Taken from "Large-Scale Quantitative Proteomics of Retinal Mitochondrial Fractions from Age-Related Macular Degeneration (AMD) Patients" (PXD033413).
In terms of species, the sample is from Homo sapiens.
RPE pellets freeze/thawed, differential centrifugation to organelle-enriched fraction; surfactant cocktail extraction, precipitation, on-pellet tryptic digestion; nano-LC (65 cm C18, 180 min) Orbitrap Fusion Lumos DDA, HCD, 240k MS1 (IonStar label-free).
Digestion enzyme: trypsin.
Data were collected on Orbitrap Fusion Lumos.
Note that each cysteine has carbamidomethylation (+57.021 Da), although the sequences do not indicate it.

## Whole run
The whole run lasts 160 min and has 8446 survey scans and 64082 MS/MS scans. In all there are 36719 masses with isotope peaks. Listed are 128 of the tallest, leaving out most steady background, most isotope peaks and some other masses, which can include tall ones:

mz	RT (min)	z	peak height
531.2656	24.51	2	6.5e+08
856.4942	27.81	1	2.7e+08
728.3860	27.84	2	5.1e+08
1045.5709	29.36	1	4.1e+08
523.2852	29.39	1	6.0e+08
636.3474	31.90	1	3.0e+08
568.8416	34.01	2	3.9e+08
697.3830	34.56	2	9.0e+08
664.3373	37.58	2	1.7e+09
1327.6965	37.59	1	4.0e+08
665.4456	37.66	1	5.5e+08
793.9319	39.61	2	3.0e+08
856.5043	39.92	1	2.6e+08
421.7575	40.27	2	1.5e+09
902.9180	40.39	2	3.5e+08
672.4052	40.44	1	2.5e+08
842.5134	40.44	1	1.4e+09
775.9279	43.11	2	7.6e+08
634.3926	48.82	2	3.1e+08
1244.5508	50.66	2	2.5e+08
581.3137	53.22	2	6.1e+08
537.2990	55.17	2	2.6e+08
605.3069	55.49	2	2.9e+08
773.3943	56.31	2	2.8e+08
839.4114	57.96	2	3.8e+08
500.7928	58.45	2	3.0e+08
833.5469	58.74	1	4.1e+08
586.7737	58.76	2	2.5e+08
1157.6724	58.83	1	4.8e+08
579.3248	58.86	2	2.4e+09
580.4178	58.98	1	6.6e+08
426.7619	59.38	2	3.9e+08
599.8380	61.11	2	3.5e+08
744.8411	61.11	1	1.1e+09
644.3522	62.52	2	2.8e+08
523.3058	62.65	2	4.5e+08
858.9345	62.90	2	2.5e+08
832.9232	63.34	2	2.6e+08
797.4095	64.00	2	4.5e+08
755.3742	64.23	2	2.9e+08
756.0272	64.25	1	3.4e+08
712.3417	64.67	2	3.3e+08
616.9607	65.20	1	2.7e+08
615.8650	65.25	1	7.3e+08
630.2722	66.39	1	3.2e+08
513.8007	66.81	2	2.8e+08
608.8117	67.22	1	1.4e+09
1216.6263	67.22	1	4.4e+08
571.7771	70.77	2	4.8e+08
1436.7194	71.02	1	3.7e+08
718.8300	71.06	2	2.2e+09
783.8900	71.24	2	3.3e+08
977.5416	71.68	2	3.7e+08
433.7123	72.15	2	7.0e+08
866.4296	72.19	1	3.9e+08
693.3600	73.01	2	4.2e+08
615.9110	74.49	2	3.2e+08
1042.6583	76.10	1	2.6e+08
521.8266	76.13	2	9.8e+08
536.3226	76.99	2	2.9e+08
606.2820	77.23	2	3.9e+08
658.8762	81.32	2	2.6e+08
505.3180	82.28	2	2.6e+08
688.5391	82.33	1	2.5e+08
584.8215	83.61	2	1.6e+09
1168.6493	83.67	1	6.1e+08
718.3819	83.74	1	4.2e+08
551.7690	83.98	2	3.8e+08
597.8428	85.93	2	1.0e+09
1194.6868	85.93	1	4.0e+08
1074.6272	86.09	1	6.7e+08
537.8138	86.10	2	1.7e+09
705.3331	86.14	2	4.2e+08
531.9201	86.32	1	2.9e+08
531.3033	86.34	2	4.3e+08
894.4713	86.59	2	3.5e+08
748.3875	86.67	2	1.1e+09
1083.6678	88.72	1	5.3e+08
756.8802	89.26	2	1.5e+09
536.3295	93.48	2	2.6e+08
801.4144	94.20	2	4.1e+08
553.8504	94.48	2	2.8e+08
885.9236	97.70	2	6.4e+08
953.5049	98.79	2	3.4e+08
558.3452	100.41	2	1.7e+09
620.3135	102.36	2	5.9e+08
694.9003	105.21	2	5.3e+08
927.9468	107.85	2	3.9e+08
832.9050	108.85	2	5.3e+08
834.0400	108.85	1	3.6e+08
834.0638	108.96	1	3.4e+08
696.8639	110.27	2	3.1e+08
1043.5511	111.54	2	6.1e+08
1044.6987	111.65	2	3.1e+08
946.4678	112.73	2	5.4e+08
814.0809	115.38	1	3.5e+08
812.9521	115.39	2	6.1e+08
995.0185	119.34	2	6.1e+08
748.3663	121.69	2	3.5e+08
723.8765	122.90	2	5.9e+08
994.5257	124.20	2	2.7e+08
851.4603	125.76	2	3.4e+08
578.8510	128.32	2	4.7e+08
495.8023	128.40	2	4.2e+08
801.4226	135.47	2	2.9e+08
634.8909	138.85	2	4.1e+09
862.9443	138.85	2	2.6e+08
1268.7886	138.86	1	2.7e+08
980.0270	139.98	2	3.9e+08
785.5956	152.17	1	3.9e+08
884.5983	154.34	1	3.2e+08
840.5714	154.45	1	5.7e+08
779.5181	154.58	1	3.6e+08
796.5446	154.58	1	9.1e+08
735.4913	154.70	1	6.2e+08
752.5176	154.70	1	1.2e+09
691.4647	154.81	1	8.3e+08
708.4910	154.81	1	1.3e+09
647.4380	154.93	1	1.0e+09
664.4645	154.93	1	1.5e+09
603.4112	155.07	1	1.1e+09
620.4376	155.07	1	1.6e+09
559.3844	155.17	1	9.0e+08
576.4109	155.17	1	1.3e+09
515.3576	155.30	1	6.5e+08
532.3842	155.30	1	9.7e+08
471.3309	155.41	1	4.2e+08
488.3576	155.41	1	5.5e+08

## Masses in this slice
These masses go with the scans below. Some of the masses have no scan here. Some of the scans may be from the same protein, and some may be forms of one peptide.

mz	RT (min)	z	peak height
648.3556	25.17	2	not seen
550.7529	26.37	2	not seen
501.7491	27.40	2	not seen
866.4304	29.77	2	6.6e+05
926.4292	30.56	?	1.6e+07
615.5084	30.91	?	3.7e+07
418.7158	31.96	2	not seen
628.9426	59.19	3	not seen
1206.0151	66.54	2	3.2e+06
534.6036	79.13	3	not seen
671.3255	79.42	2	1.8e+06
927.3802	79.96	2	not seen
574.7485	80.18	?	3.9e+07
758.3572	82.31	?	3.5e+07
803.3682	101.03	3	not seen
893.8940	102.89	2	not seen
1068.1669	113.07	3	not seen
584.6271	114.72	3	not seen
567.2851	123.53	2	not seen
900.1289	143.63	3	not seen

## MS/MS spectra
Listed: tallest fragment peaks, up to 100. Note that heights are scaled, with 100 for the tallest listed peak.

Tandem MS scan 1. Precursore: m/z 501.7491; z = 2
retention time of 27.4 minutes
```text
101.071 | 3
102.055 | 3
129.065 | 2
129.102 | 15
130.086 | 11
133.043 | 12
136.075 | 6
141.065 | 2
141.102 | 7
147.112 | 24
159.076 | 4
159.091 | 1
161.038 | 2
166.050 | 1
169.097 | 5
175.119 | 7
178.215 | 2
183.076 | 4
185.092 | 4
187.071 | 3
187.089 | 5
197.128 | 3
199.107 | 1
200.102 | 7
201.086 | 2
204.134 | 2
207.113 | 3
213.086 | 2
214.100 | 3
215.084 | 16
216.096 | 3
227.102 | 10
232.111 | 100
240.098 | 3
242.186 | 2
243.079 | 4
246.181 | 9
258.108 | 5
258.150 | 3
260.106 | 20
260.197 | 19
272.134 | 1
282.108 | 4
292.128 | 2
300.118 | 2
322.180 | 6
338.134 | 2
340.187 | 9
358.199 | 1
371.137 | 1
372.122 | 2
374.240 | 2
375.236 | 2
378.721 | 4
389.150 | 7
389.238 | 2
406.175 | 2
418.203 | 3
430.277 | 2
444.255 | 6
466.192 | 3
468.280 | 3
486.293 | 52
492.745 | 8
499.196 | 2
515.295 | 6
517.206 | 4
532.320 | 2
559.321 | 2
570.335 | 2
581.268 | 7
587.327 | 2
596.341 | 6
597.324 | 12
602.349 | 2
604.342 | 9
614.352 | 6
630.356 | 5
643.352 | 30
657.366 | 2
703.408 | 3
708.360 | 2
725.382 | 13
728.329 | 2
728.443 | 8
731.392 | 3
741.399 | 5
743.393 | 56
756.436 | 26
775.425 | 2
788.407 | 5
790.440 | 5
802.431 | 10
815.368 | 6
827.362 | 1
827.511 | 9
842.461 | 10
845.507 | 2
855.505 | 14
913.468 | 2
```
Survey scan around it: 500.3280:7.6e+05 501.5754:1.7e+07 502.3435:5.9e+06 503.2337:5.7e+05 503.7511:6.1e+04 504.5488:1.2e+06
Annotation: {"147.112": "y(1)+ +K", "260.197": "y(2)+ +L", "389.238": "y(3)+ +E", "486.293": "y(4)+ +P", "614.352": "y(5)+ +Q", "743.393": "y(6)+ +E", "842.461": "y(7)+ +V", "260.106": "b(2)+ +CV", "389.150": "b(3)+ +E", "517.206": "b(4)+ +Q", "129.102": "y(1)-H2O+", "130.086": "y(1)-NH3+", "242.186": "y(2)-H2O+", "468.280": "y(4)-H2O+", "596.341": "y(5)-H2O+", "597.324": "y(5)-NH3+", "725.382": "y(6)-H2O+", "371.137": "b(3)-H2O+", "499.196": "b(4)-H2O+", "133.043": "a(1)+", "232.111": "a(2)+", "492.745": "precursor-H2O++", "199.107": "int(PE-CO)", "227.102": "int(PE)", "240.098": "int(EQ-H2O)", "258.108": "int(EQ)", "340.187": "int(PEL)", "101.071": "immonium Q", "102.055": "immonium E"}
Proposed sequence: CVEQPELK
Conf.: confident
Lower-ranked matches: nothing close
Source protein: Sortilin (SORT1, Q99523)
Another precursor seems to contribute: RSTVAQLVK/2 at m/z 501.31, with y(2)+ 246.181, b(4)+ 444.255, b(5)+ 515.295, b(6)+ 643.352, b(7)+ 756.436, y(8)+ 845.507, b(8)+ 855.505

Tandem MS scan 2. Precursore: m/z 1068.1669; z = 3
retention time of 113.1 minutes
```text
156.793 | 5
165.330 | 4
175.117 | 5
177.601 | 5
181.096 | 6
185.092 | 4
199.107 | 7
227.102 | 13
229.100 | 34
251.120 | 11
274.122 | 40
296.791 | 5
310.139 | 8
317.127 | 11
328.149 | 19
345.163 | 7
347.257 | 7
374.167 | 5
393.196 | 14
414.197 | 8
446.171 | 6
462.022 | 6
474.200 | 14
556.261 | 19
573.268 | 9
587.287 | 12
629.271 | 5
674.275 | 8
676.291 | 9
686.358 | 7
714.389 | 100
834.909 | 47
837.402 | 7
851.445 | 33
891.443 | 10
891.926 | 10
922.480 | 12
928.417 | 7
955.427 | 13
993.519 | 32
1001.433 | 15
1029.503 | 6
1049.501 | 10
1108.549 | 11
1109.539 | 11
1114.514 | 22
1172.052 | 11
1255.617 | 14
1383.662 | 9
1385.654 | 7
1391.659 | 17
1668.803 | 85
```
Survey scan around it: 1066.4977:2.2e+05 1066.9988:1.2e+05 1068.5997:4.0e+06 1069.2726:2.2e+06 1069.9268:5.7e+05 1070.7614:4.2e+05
Annotation: {"175.117": "y(1)+ +R", "714.389": "y(6)+", "851.445": "y(7)+ +H", "922.480": "y(8)+ +A", "993.519": "y(9)+ +A", "1108.549": "y(10)+ +D", "1255.617": "y(11)+ +F", "1383.662": "y(12)+ +Q", "1668.803": "y(15)+ +PST", "834.909": "y(15)++", "891.443": "y(16)++ +I", "1049.501": "y(19)++ +GMQ", "1391.659": "y(25)++", "274.122": "b(3)+ +AAM", "629.271": "b(6)-H2O+", "181.096": "int(PT-H2O)", "185.092": "int(PS)", "199.107": "int(PT)", "227.102": "int(PE)", "310.139": "int(PET-H2O)", "317.127": "int(GMQ)", "328.149": "int(PET)", "374.167": "int(FPE)", "414.197": "int(PSTQ)", "446.171": "int(EGMQ)", "556.261": "int(PETLD)", "676.291": "int(PSTQFD)"}
Proposed sequence: AAMFPETLDEGMQIPSTQFDAAHPTNVQR
Conf.: probable
Lower-ranked matches: nothing close
Source protein: Catenin beta-1 (CTNNB1, P35222)

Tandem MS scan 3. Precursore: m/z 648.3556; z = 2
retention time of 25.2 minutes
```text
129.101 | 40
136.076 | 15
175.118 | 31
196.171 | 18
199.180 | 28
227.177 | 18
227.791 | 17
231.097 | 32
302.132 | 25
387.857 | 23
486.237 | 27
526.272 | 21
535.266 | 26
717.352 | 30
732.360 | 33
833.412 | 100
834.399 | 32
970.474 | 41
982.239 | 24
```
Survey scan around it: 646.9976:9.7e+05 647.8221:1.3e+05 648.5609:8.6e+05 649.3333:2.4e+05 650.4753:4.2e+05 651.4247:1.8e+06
Annotation: {"175.118": "y(1)+ +R", "732.360": "y(6)+", "833.412": "y(7)+ +T", "970.474": "y(8)+ +H", "535.266": "y(9)++ +V", "227.177": "b(2)+ +II", "526.272": "y(9)-H2O++", "199.180": "a(2)+"}
Proposed sequence: IIVHTVQSQDR
Conf.: confident
Lower-ranked matches: nothing close
Source protein: Inhibitor of nuclear factor kappa-B kinase subunit alpha (CHUK, O15111)

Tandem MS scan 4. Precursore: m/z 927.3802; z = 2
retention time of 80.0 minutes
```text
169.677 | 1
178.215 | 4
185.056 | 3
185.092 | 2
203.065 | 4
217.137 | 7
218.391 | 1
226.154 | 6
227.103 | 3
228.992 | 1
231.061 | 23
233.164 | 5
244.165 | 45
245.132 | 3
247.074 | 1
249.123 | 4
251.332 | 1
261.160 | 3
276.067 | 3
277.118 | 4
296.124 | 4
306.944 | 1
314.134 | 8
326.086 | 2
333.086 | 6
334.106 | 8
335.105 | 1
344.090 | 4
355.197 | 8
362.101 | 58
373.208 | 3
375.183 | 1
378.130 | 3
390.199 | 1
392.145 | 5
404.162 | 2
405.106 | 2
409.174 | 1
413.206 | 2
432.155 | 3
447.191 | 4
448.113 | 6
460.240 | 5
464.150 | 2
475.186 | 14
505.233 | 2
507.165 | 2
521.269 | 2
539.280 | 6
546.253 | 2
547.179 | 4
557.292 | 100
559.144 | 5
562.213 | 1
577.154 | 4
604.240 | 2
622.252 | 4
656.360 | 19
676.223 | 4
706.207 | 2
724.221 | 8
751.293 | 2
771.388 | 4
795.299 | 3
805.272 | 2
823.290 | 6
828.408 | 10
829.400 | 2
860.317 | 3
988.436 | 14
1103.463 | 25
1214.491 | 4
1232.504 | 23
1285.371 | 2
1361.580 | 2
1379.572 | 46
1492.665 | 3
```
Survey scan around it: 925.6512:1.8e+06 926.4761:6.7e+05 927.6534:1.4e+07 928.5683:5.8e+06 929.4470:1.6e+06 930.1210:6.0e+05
Annotation: {"244.165": "y(2)+ +PK", "373.208": "y(3)+ +E", "460.240": "y(4)+ +S", "557.292": "y(5)+ +P", "656.360": "y(6)+ +V", "771.388": "y(7)+ +D", "828.408": "y(8)+ +G", "988.436": "y(9)+ +C", "1103.463": "y(10)+ +D", "1232.504": "y(11)+ +E", "1379.572": "y(12)+ +F", "1492.665": "y(13)+ +I", "231.061": "b(2)+ +DD", "362.101": "b(3)+ +M", "475.186": "b(4)+ +I", "622.252": "b(5)+ +F", "751.293": "b(6)+ +E", "226.154": "y(2)-H2O+", "355.197": "y(3)-H2O+", "539.280": "y(5)-H2O+", "1214.491": "y(11)-H2O+", "344.090": "b(3)-H2O+", "604.240": "b(5)-H2O+", "203.065": "a(2)+", "334.106": "a(3)+", "447.191": "a(4)+", "185.092": "int(PS)", "217.137": "int(MI-CO)", "227.103": "int(EP)", "233.164": "int(IF-CO)", "245.132": "int(MI)", "247.074": "int(DM)", "249.123": "int(FE-CO)", "261.160": "int(IF)", "276.067": "int(DC)", "277.118": "int(FE)", "296.124": "int(PSE-H2O)", "314.134": "int(PSE)", "333.086": "int(DCG)", "390.199": "int(IFE)", "392.145": "int(FED)", "405.106": "int(EDC)", "432.155": "int(CGDV)", "448.113": "int(DCGD)"}
Proposed sequence: DDMIFEDCGDVPSEPK
Conf.: confident
Lower-ranked matches: nothing close
Source protein: Sodium/potassium-transporting ATPase subunit beta-1 (ATP1B1, P05026)

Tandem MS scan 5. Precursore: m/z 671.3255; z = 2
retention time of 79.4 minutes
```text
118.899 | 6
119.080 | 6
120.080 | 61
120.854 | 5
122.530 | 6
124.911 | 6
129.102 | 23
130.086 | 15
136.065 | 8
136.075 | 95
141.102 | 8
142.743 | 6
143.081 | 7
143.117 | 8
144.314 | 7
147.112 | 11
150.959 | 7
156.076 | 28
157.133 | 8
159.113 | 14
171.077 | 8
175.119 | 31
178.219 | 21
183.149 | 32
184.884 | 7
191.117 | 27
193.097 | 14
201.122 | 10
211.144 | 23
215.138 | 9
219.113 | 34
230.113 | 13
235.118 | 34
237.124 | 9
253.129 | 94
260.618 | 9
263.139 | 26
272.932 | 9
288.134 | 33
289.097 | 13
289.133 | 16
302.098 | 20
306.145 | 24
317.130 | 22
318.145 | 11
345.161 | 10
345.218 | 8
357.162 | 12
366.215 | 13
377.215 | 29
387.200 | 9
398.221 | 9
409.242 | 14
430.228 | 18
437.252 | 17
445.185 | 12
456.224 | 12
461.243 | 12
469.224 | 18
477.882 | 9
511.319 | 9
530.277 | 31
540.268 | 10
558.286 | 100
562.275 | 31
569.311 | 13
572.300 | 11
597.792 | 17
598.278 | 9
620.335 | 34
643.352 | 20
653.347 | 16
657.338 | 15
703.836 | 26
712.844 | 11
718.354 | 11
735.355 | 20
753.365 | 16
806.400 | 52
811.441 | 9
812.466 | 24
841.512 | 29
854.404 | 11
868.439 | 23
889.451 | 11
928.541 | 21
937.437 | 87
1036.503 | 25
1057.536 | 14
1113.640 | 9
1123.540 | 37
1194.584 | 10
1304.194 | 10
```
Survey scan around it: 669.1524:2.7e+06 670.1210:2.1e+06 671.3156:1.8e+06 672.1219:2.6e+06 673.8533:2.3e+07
Annotation: {"175.119": "y(1)+ +R", "377.215": "y(3)+ +TT", "620.335": "y(5)+ +KD", "735.355": "y(6)+ +D", "806.400": "y(7)+ +A", "937.437": "y(8)+ +M", "469.224": "y(8)++", "1036.503": "y(9)+ +V", "1123.540": "y(10)+ +S", "562.275": "y(10)++", "1194.584": "y(11)+ +A", "597.792": "y(11)++", "219.113": "b(2)+ +FA", "306.145": "b(3)+ +S", "288.134": "b(3)-H2O+", "387.200": "b(4)-H2O+", "191.117": "a(2)+", "318.145": "int(SVM)", "120.080": "immonium F"}
Proposed sequence: FASVMADKDTTR
Conf.: confident
Lower-ranked matches: nothing close
Source protein: Sortilin (SORT1, Q99523)

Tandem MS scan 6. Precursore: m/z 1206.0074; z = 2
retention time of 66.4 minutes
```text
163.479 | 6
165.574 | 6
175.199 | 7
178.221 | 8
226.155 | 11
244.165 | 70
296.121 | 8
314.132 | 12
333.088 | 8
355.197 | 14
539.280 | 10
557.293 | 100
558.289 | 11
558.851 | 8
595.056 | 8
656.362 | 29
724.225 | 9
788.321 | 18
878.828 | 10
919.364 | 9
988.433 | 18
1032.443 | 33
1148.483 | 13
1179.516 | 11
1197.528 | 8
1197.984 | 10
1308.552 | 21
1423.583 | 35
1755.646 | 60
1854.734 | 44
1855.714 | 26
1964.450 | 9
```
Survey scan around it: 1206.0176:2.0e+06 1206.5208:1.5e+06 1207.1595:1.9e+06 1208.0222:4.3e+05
Compared with scan 4, the neutral mass is about 557.25 Da heavier. The peaks in common include that scan's y(2)+, y(5)+, y(6)+ and y(9)+. Moved by the same mass: that scan's b(2)+ to 788.321 (b(7)+ here), b(3)+ to 919.364 (b(8)+ here), b(4)+ to 1032.443 (b(9)+ here), b(5)+ to 1179.516 (b(10)+ here), b(6)+ to 1308.552 (b(11)+ here).
Annotation: {"244.165": "y(2)+ +PK", "557.293": "y(5)+ +PSE", "656.362": "y(6)+ +V", "988.433": "y(9)+ +CGD", "1148.483": "y(20)++", "788.321": "b(7)+", "919.364": "b(8)+ +M", "1032.443": "b(9)+ +I", "1179.516": "b(10)+ +F", "1308.552": "b(11)+ +E", "1423.583": "b(12)+ +D", "1755.646": "b(15)+ +CGD", "1854.734": "b(16)+ +V", "226.155": "y(2)-H2O+", "355.197": "y(3)-H2O+", "539.280": "y(5)-H2O+", "314.132": "int(PSE)", "333.088": "int(DCG)"}
Proposed sequence: DSAQRDDMIFEDCGDVPSEPK
Conf.: confident
Lower-ranked matches: nothing close
Source protein: Sodium/potassium-transporting ATPase subunit beta-1 (ATP1B1, P05026)

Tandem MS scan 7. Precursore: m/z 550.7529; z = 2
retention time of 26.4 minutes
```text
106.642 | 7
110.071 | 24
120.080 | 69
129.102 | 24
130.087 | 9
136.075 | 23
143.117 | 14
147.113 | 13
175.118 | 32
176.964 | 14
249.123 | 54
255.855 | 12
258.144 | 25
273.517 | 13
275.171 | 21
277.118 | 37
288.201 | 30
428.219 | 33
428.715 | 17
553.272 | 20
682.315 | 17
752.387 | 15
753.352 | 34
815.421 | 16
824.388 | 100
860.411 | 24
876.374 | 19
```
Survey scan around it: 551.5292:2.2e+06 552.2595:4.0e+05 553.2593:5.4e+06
Annotation: {"175.118": "y(1)+ +R", "553.272": "y(4)+ +QSY", "682.315": "y(5)+ +E", "753.352": "y(6)+ +A", "824.388": "y(7)+ +A", "277.118": "b(2)+ +FE", "249.123": "a(2)+", "120.080": "immonium F", "136.075": "immonium Y"}
Proposed sequence: FEAAEQSYR
Conf.: confident
Lower-ranked matches: nothing close
Source protein: Protein O-mannosyl-transferase TMTC4 (TMTC4, Q5T4D3)

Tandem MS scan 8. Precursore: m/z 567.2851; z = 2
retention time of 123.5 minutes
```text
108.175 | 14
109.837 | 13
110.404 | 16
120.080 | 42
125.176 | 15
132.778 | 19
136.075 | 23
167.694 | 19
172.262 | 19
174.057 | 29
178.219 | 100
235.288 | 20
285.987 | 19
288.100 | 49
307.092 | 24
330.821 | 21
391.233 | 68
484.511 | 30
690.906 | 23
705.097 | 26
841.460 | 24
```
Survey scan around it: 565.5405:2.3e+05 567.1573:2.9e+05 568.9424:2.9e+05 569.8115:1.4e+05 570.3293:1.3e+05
Annotation: {"391.233": "y(3)+ +PFK", "174.057": "b(1)+ +(ac)-M", "288.100": "b(2)+ +N", "120.080": "immonium F"}
Proposed sequence: (ac)-MNALDGVPFK
Conf.: probable
Lower-ranked matches: nothing close
Source protein: Ubiquitin-associated protein 1-like (UBAP1L, F5GYI3)

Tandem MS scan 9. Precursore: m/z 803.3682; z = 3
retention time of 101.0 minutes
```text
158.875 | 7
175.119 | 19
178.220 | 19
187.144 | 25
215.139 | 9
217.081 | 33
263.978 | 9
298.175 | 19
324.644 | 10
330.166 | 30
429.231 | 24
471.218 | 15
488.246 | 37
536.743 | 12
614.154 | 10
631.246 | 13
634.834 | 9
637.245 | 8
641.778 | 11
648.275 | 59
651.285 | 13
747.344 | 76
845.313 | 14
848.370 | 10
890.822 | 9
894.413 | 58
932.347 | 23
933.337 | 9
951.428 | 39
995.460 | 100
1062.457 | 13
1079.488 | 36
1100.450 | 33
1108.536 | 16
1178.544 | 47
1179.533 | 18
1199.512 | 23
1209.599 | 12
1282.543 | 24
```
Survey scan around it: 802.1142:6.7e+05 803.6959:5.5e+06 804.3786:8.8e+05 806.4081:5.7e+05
Annotation: {"175.119": "y(1)+ +R", "488.246": "y(4)+ +PSE", "648.275": "y(5)+ +C", "324.644": "y(5)++", "747.344": "y(6)+ +V", "894.413": "y(7)+ +F", "995.460": "y(8)+ +T", "1108.536": "y(9)+ +I", "1209.599": "y(10)+ +T", "845.313": "b(7)+", "932.347": "b(8)+ +S", "1100.450": "b(10)+ +PA", "1199.512": "b(11)+ +V", "471.218": "y(4)-NH3+", "631.246": "y(5)-NH3+", "1282.543": "b(12)-H2O+", "641.778": "b(12)-H2O++", "187.144": "int(TI-CO)", "215.139": "int(TI)", "217.081": "int(SE)"}
Proposed sequence: LDFCDGHSPAVTITFVCPSER
Conf.: confident
Lower-ranked matches: nothing close
Source protein: Cation-independent mannose-6-phosphate receptor (IGF2R, P11717)

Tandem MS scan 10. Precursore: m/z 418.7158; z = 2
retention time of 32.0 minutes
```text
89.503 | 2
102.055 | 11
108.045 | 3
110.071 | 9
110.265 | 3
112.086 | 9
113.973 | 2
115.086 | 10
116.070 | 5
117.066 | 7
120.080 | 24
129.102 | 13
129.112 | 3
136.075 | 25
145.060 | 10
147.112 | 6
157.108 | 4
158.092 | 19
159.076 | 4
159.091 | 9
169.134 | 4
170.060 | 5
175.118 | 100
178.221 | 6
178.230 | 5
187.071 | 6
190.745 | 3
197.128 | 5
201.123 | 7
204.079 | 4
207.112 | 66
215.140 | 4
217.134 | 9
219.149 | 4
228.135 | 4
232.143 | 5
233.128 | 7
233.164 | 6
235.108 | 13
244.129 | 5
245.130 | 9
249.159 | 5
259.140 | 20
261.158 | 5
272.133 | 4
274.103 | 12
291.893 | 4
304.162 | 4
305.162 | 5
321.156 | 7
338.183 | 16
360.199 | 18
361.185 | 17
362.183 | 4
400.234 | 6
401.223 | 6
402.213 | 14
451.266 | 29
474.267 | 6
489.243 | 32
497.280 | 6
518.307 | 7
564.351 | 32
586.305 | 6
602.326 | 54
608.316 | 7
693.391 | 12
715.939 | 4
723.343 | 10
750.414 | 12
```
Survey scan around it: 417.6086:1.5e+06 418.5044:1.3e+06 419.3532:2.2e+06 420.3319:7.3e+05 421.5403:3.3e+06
Annotation: {"175.118": "y(1)+ +R", "232.143": "y(2)+ +G", "360.199": "y(3)+ +Q", "489.243": "y(4)+ +E", "602.326": "y(5)+ +L", "235.108": "b(2)+ +SF", "157.108": "y(1)-H2O+", "158.092": "y(1)-NH3+", "207.112": "a(2)+", "233.164": "int(FL-CO)", "261.158": "int(FL)", "102.055": "immonium E", "112.086": "immonium R-NH3", "120.080": "immonium F"}
Proposed sequence: SFLEQGR
Conf.: probable
Lower-ranked matches: nothing close
Source protein: ATP-binding cassette sub-family A member 2 (ABCA2, Q9BZC7)

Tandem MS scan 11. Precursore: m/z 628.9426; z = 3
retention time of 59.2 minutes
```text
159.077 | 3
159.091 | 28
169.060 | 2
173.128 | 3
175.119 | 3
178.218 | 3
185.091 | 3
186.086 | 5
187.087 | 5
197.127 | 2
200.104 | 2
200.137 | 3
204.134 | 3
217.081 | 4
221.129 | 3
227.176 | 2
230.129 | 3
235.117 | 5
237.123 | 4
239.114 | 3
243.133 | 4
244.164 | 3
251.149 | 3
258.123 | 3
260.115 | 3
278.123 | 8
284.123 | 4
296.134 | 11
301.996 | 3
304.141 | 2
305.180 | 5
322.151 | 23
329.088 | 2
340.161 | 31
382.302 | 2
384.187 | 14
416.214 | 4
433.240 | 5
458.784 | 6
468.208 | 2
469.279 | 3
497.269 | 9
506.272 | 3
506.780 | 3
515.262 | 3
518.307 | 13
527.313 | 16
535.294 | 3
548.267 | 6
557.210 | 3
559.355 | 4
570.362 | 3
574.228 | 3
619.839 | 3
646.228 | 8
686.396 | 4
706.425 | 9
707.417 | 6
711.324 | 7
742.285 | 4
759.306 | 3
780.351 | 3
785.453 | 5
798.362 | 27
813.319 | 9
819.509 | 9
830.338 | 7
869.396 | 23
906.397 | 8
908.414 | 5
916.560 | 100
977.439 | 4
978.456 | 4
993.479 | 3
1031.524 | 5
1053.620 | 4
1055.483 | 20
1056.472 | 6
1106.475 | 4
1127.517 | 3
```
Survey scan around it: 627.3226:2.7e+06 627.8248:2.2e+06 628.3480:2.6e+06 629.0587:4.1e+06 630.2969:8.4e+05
Annotation: {"204.134": "y(2)+ +GK", "305.180": "y(3)+ +T", "433.240": "y(4)+ +Q", "548.267": "y(5)+ +D", "711.324": "y(6)+ +Y", "798.362": "y(7)+ +S", "869.396": "y(8)+ +A", "1055.483": "y(9)+ +W", "186.086": "b(2)+ +GQ", "646.228": "b(6)+", "759.306": "b(7)+ +L", "830.338": "b(8)+ +A", "416.214": "y(4)-NH3+", "780.351": "y(7)-H2O+", "169.060": "b(2)-NH3+", "329.088": "b(3)-NH3+", "742.285": "b(7)-NH3+", "813.319": "b(8)-NH3+", "159.091": "immonium W"}
Proposed sequence: GQCGENLAWASYDQTGK
Conf.: confident
Lower-ranked matches: nothing close
Source protein: Golgi-associated plant pathogenesis-related protein 1 (GLIPR2, Q9H4G4)
Another precursor seems to contribute: TTHPLFVIATR/2 at m/z 628.36, with y(1)+ 175.119, b(3)+ 340.161, y(5)+ 559.355, y(6)+ 706.425, y(7)+ 819.509, y(8)+ 916.560, y(9)+ 1053.620

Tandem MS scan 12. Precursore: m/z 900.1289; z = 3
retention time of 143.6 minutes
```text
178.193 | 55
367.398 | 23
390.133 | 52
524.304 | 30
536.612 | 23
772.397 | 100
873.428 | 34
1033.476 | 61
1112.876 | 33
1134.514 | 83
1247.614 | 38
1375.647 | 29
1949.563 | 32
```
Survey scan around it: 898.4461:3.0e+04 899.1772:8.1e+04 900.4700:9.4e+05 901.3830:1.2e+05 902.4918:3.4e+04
Annotation: {"772.397": "y(8)+", "873.428": "y(9)+ +T", "1033.476": "y(10)+ +C", "1134.514": "y(11)+ +T", "1247.614": "y(12)+ +L", "1375.647": "y(13)+ +Q", "390.133": "b(3)+ +MEE", "524.304": "int(PALLE)"}
Proposed sequence: MEELLLAPALLEQLTCTPGSGELGR
Conf.: probable
Lower-ranked matches: nothing close
Source protein: ATP-binding cassette sub-family A member 2 (ABCA2, Q9BZC7)

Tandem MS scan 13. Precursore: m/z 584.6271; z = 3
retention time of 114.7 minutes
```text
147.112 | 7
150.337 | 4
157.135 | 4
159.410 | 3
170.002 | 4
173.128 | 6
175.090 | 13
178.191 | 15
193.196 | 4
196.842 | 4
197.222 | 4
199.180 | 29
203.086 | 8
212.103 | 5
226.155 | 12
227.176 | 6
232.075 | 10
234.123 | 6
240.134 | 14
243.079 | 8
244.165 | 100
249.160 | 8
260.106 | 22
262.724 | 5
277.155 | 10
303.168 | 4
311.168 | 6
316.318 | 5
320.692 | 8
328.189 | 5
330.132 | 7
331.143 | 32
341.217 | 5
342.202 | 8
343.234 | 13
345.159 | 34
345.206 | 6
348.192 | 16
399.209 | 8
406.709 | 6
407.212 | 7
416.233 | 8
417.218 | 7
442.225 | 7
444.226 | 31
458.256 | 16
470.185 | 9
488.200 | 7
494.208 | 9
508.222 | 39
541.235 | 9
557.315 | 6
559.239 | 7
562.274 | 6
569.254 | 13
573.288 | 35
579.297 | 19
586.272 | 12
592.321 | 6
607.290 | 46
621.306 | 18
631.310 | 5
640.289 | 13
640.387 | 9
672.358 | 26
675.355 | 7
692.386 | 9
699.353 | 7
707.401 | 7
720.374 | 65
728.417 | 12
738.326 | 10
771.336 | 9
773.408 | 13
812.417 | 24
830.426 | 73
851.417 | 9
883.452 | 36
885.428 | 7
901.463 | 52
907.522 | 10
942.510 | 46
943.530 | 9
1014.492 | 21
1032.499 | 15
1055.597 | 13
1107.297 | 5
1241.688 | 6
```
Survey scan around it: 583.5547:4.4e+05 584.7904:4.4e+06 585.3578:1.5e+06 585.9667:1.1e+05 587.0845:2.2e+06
Annotation: {"147.112": "y(1)+ +K", "244.165": "y(2)+ +P", "343.234": "y(3)+ +V", "458.256": "y(4)+ +D", "573.288": "y(5)+ +D", "672.358": "y(6)+ +V", "773.408": "y(7)+ +T", "830.426": "y(8)+ +G", "901.463": "y(9)+ +A", "1032.499": "y(10)+ +M", "260.106": "b(2)+ +VC", "331.143": "b(3)+ +A", "444.226": "b(4)+ +L", "607.290": "b(5)+ +Y", "720.374": "b(6)+ +I", "851.417": "b(7)+ +M", "226.155": "y(2)-H2O+", "812.417": "y(8)-H2O+", "406.709": "y(8)-H2O++", "883.452": "y(9)-H2O+", "442.225": "y(9)-H2O++", "1014.492": "y(10)-H2O+", "416.233": "a(4)+", "579.297": "a(5)+", "175.090": "int(MA-CO)", "203.086": "int(MA)", "232.075": "int(CA)", "249.160": "int(LY-CO)", "277.155": "int(LY)", "330.132": "int(VDD)", "345.159": "int(CAL)", "348.192": "int(ALY)", "508.222": "int(CALY)"}
Proposed sequence: VCALYIMAGTVDDVPK
Conf.: confident
Lower-ranked matches: nothing close
Source protein: Malectin (MLEC, Q14165)

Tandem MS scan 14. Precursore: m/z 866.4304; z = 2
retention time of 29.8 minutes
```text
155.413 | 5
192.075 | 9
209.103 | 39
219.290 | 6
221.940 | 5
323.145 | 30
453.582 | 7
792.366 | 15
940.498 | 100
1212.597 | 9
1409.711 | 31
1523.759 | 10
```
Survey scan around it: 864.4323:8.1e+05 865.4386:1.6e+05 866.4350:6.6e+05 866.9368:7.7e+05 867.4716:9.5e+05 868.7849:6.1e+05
Annotation: {"940.498": "y(7)+", "1409.711": "y(12)+", "1523.759": "y(13)+ +N", "209.103": "b(2)+ +AH", "323.145": "b(3)+ +N", "792.366": "b(8)+"}
Proposed sequence: AHNPTGVDPRPEQWK
Conf.: possible
Lower-ranked matches: nothing close
Source protein: Aspartate aminotransferase, mitochondrial (GOT2, P00505), if the peptide is right

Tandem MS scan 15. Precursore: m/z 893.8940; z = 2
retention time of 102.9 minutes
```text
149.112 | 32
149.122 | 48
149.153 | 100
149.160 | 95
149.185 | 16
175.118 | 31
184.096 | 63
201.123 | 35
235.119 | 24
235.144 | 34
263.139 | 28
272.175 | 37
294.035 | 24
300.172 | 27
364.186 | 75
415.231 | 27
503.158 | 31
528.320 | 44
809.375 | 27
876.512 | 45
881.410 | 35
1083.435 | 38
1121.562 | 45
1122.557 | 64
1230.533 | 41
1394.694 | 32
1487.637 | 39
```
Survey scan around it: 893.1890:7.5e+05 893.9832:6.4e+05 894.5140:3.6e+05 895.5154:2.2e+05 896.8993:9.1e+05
Annotation: {"175.118": "y(1)+ +R", "881.410": "y(7)+", "1083.435": "y(9)+ +SD", "1230.533": "y(10)+ +F", "1487.637": "y(12)+ +EQ", "300.172": "b(2)+ +LW", "272.175": "a(2)+"}
Proposed sequence: LWEQFSDMGFQQDR
Conf.: probable
Lower-ranked matches: nothing close
Source protein: Ubiquitin-associated protein 1-like (UBAP1L, F5GYI3)

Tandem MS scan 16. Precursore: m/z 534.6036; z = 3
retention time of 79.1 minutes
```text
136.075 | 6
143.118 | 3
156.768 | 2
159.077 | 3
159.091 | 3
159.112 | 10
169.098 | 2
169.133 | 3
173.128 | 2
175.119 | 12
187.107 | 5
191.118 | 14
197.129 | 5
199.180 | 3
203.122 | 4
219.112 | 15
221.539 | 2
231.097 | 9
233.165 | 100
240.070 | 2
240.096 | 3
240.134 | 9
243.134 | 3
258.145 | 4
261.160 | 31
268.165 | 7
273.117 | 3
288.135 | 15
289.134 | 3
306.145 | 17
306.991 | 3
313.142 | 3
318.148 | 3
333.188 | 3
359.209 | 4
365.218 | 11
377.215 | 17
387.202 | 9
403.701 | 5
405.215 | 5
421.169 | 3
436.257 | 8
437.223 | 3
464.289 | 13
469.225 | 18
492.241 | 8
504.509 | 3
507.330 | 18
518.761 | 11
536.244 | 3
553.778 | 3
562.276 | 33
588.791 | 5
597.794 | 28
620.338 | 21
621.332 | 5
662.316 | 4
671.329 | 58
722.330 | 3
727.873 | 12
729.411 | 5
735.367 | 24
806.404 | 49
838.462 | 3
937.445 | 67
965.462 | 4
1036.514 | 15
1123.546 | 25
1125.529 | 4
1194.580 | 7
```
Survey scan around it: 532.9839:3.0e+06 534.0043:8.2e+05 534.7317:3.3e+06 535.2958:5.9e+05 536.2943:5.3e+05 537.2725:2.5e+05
Compared with scan 5, this peptide measures about 260.15 Da heavier. Recurring here: that scan's y(7)+, y(8)+, y(8)++, y(9)+, y(10)+, y(10)++, y(11)+ and y(11)++.
Annotation: {"175.119": "y(1)+ +R", "377.215": "y(3)+ +TT", "492.241": "y(4)+ +D", "620.338": "y(5)+ +K", "735.367": "y(6)+ +D", "806.404": "y(7)+ +A", "403.701": "y(7)++", "937.445": "y(8)+ +M", "469.225": "y(8)++", "1036.514": "y(9)+ +V", "518.761": "y(9)++", "1123.546": "y(10)+ +S", "562.276": "y(10)++", "1194.580": "y(11)+ +A", "597.794": "y(11)++", "671.329": "y(12)++ +F", "727.873": "y(13)++ +L", "261.160": "b(2)+ +FL", "359.209": "y(3)-H2O+", "588.791": "y(11)-H2O++", "662.316": "y(12)-H2O++", "233.165": "a(2)+", "159.077": "int(AS)", "159.112": "int(SV-CO)", "169.098": "int(SV-H2O)", "187.107": "int(SV)", "191.118": "int(FA-CO)", "219.112": "int(FA)", "240.134": "int(ASV-H2O)", "258.145": "int(ASV)", "288.135": "int(FAS-H2O)", "306.145": "int(FAS)", "318.148": "int(SVM)", "405.215": "int(FASV)"}
Proposed sequence: FLFASVMADKDTTR
Conf.: confident
Lower-ranked matches: nothing close
Source protein: Sortilin (SORT1, Q99523)

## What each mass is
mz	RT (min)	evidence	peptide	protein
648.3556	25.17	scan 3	IIVHTVQSQDR	CHUK
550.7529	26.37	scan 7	FEAAEQSYR	TMTC4
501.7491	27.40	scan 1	CVEQPELK	SORT1
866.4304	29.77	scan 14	AHNPTGVDPRPEQWK (uncertain)	GOT2, if the peptide is right
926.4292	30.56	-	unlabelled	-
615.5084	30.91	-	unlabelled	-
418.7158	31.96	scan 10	SFLEQGR	ABCA2
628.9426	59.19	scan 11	GQCGENLAWASYDQTGK	GLIPR2
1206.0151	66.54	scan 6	DSAQRDDMIFEDCGDVPSEPK	ATP1B1
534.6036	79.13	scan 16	FLFASVMADKDTTR	SORT1
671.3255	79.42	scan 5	FASVMADKDTTR	SORT1
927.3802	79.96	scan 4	DDMIFEDCGDVPSEPK	ATP1B1
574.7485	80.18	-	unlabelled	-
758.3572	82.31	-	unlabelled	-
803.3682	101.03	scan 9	LDFCDGHSPAVTITFVCPSER	IGF2R
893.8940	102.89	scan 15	LWEQFSDMGFQQDR	UBAP1L
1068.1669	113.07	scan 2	AAMFPETLDEGMQIPSTQFDAAHPTNVQR	CTNNB1
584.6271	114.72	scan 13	VCALYIMAGTVDDVPK	MLEC
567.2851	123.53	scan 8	(ac)-MNALDGVPFK	UBAP1L
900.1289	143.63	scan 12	MEELLLAPALLEQLTCTPGSGELGR	ABCA2

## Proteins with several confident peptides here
- Scans 1, 5 and 16: 3 peptides of Sortilin (SORT1, Q99523). These scans cover residues 312-325 and 688-695 of its 831 residues.
- Scans 4 and 6: 2 peptides of Sodium/potassium-transporting ATPase subunit beta-1 (ATP1B1, P05026). These scans cover residues 114-134 of its 303 residues.
- Scans 8 and 15: 2 peptides of Ubiquitin-associated protein 1-like (UBAP1L, F5GYI3). These scans cover residues 1-10 and 344-357 of its 381 residues.
- Scans 10 and 12: 2 peptides of ATP-binding cassette sub-family A member 2 (ABCA2, Q9BZC7). These scans cover residues 224-248 and 501-507 of its 2435 residues.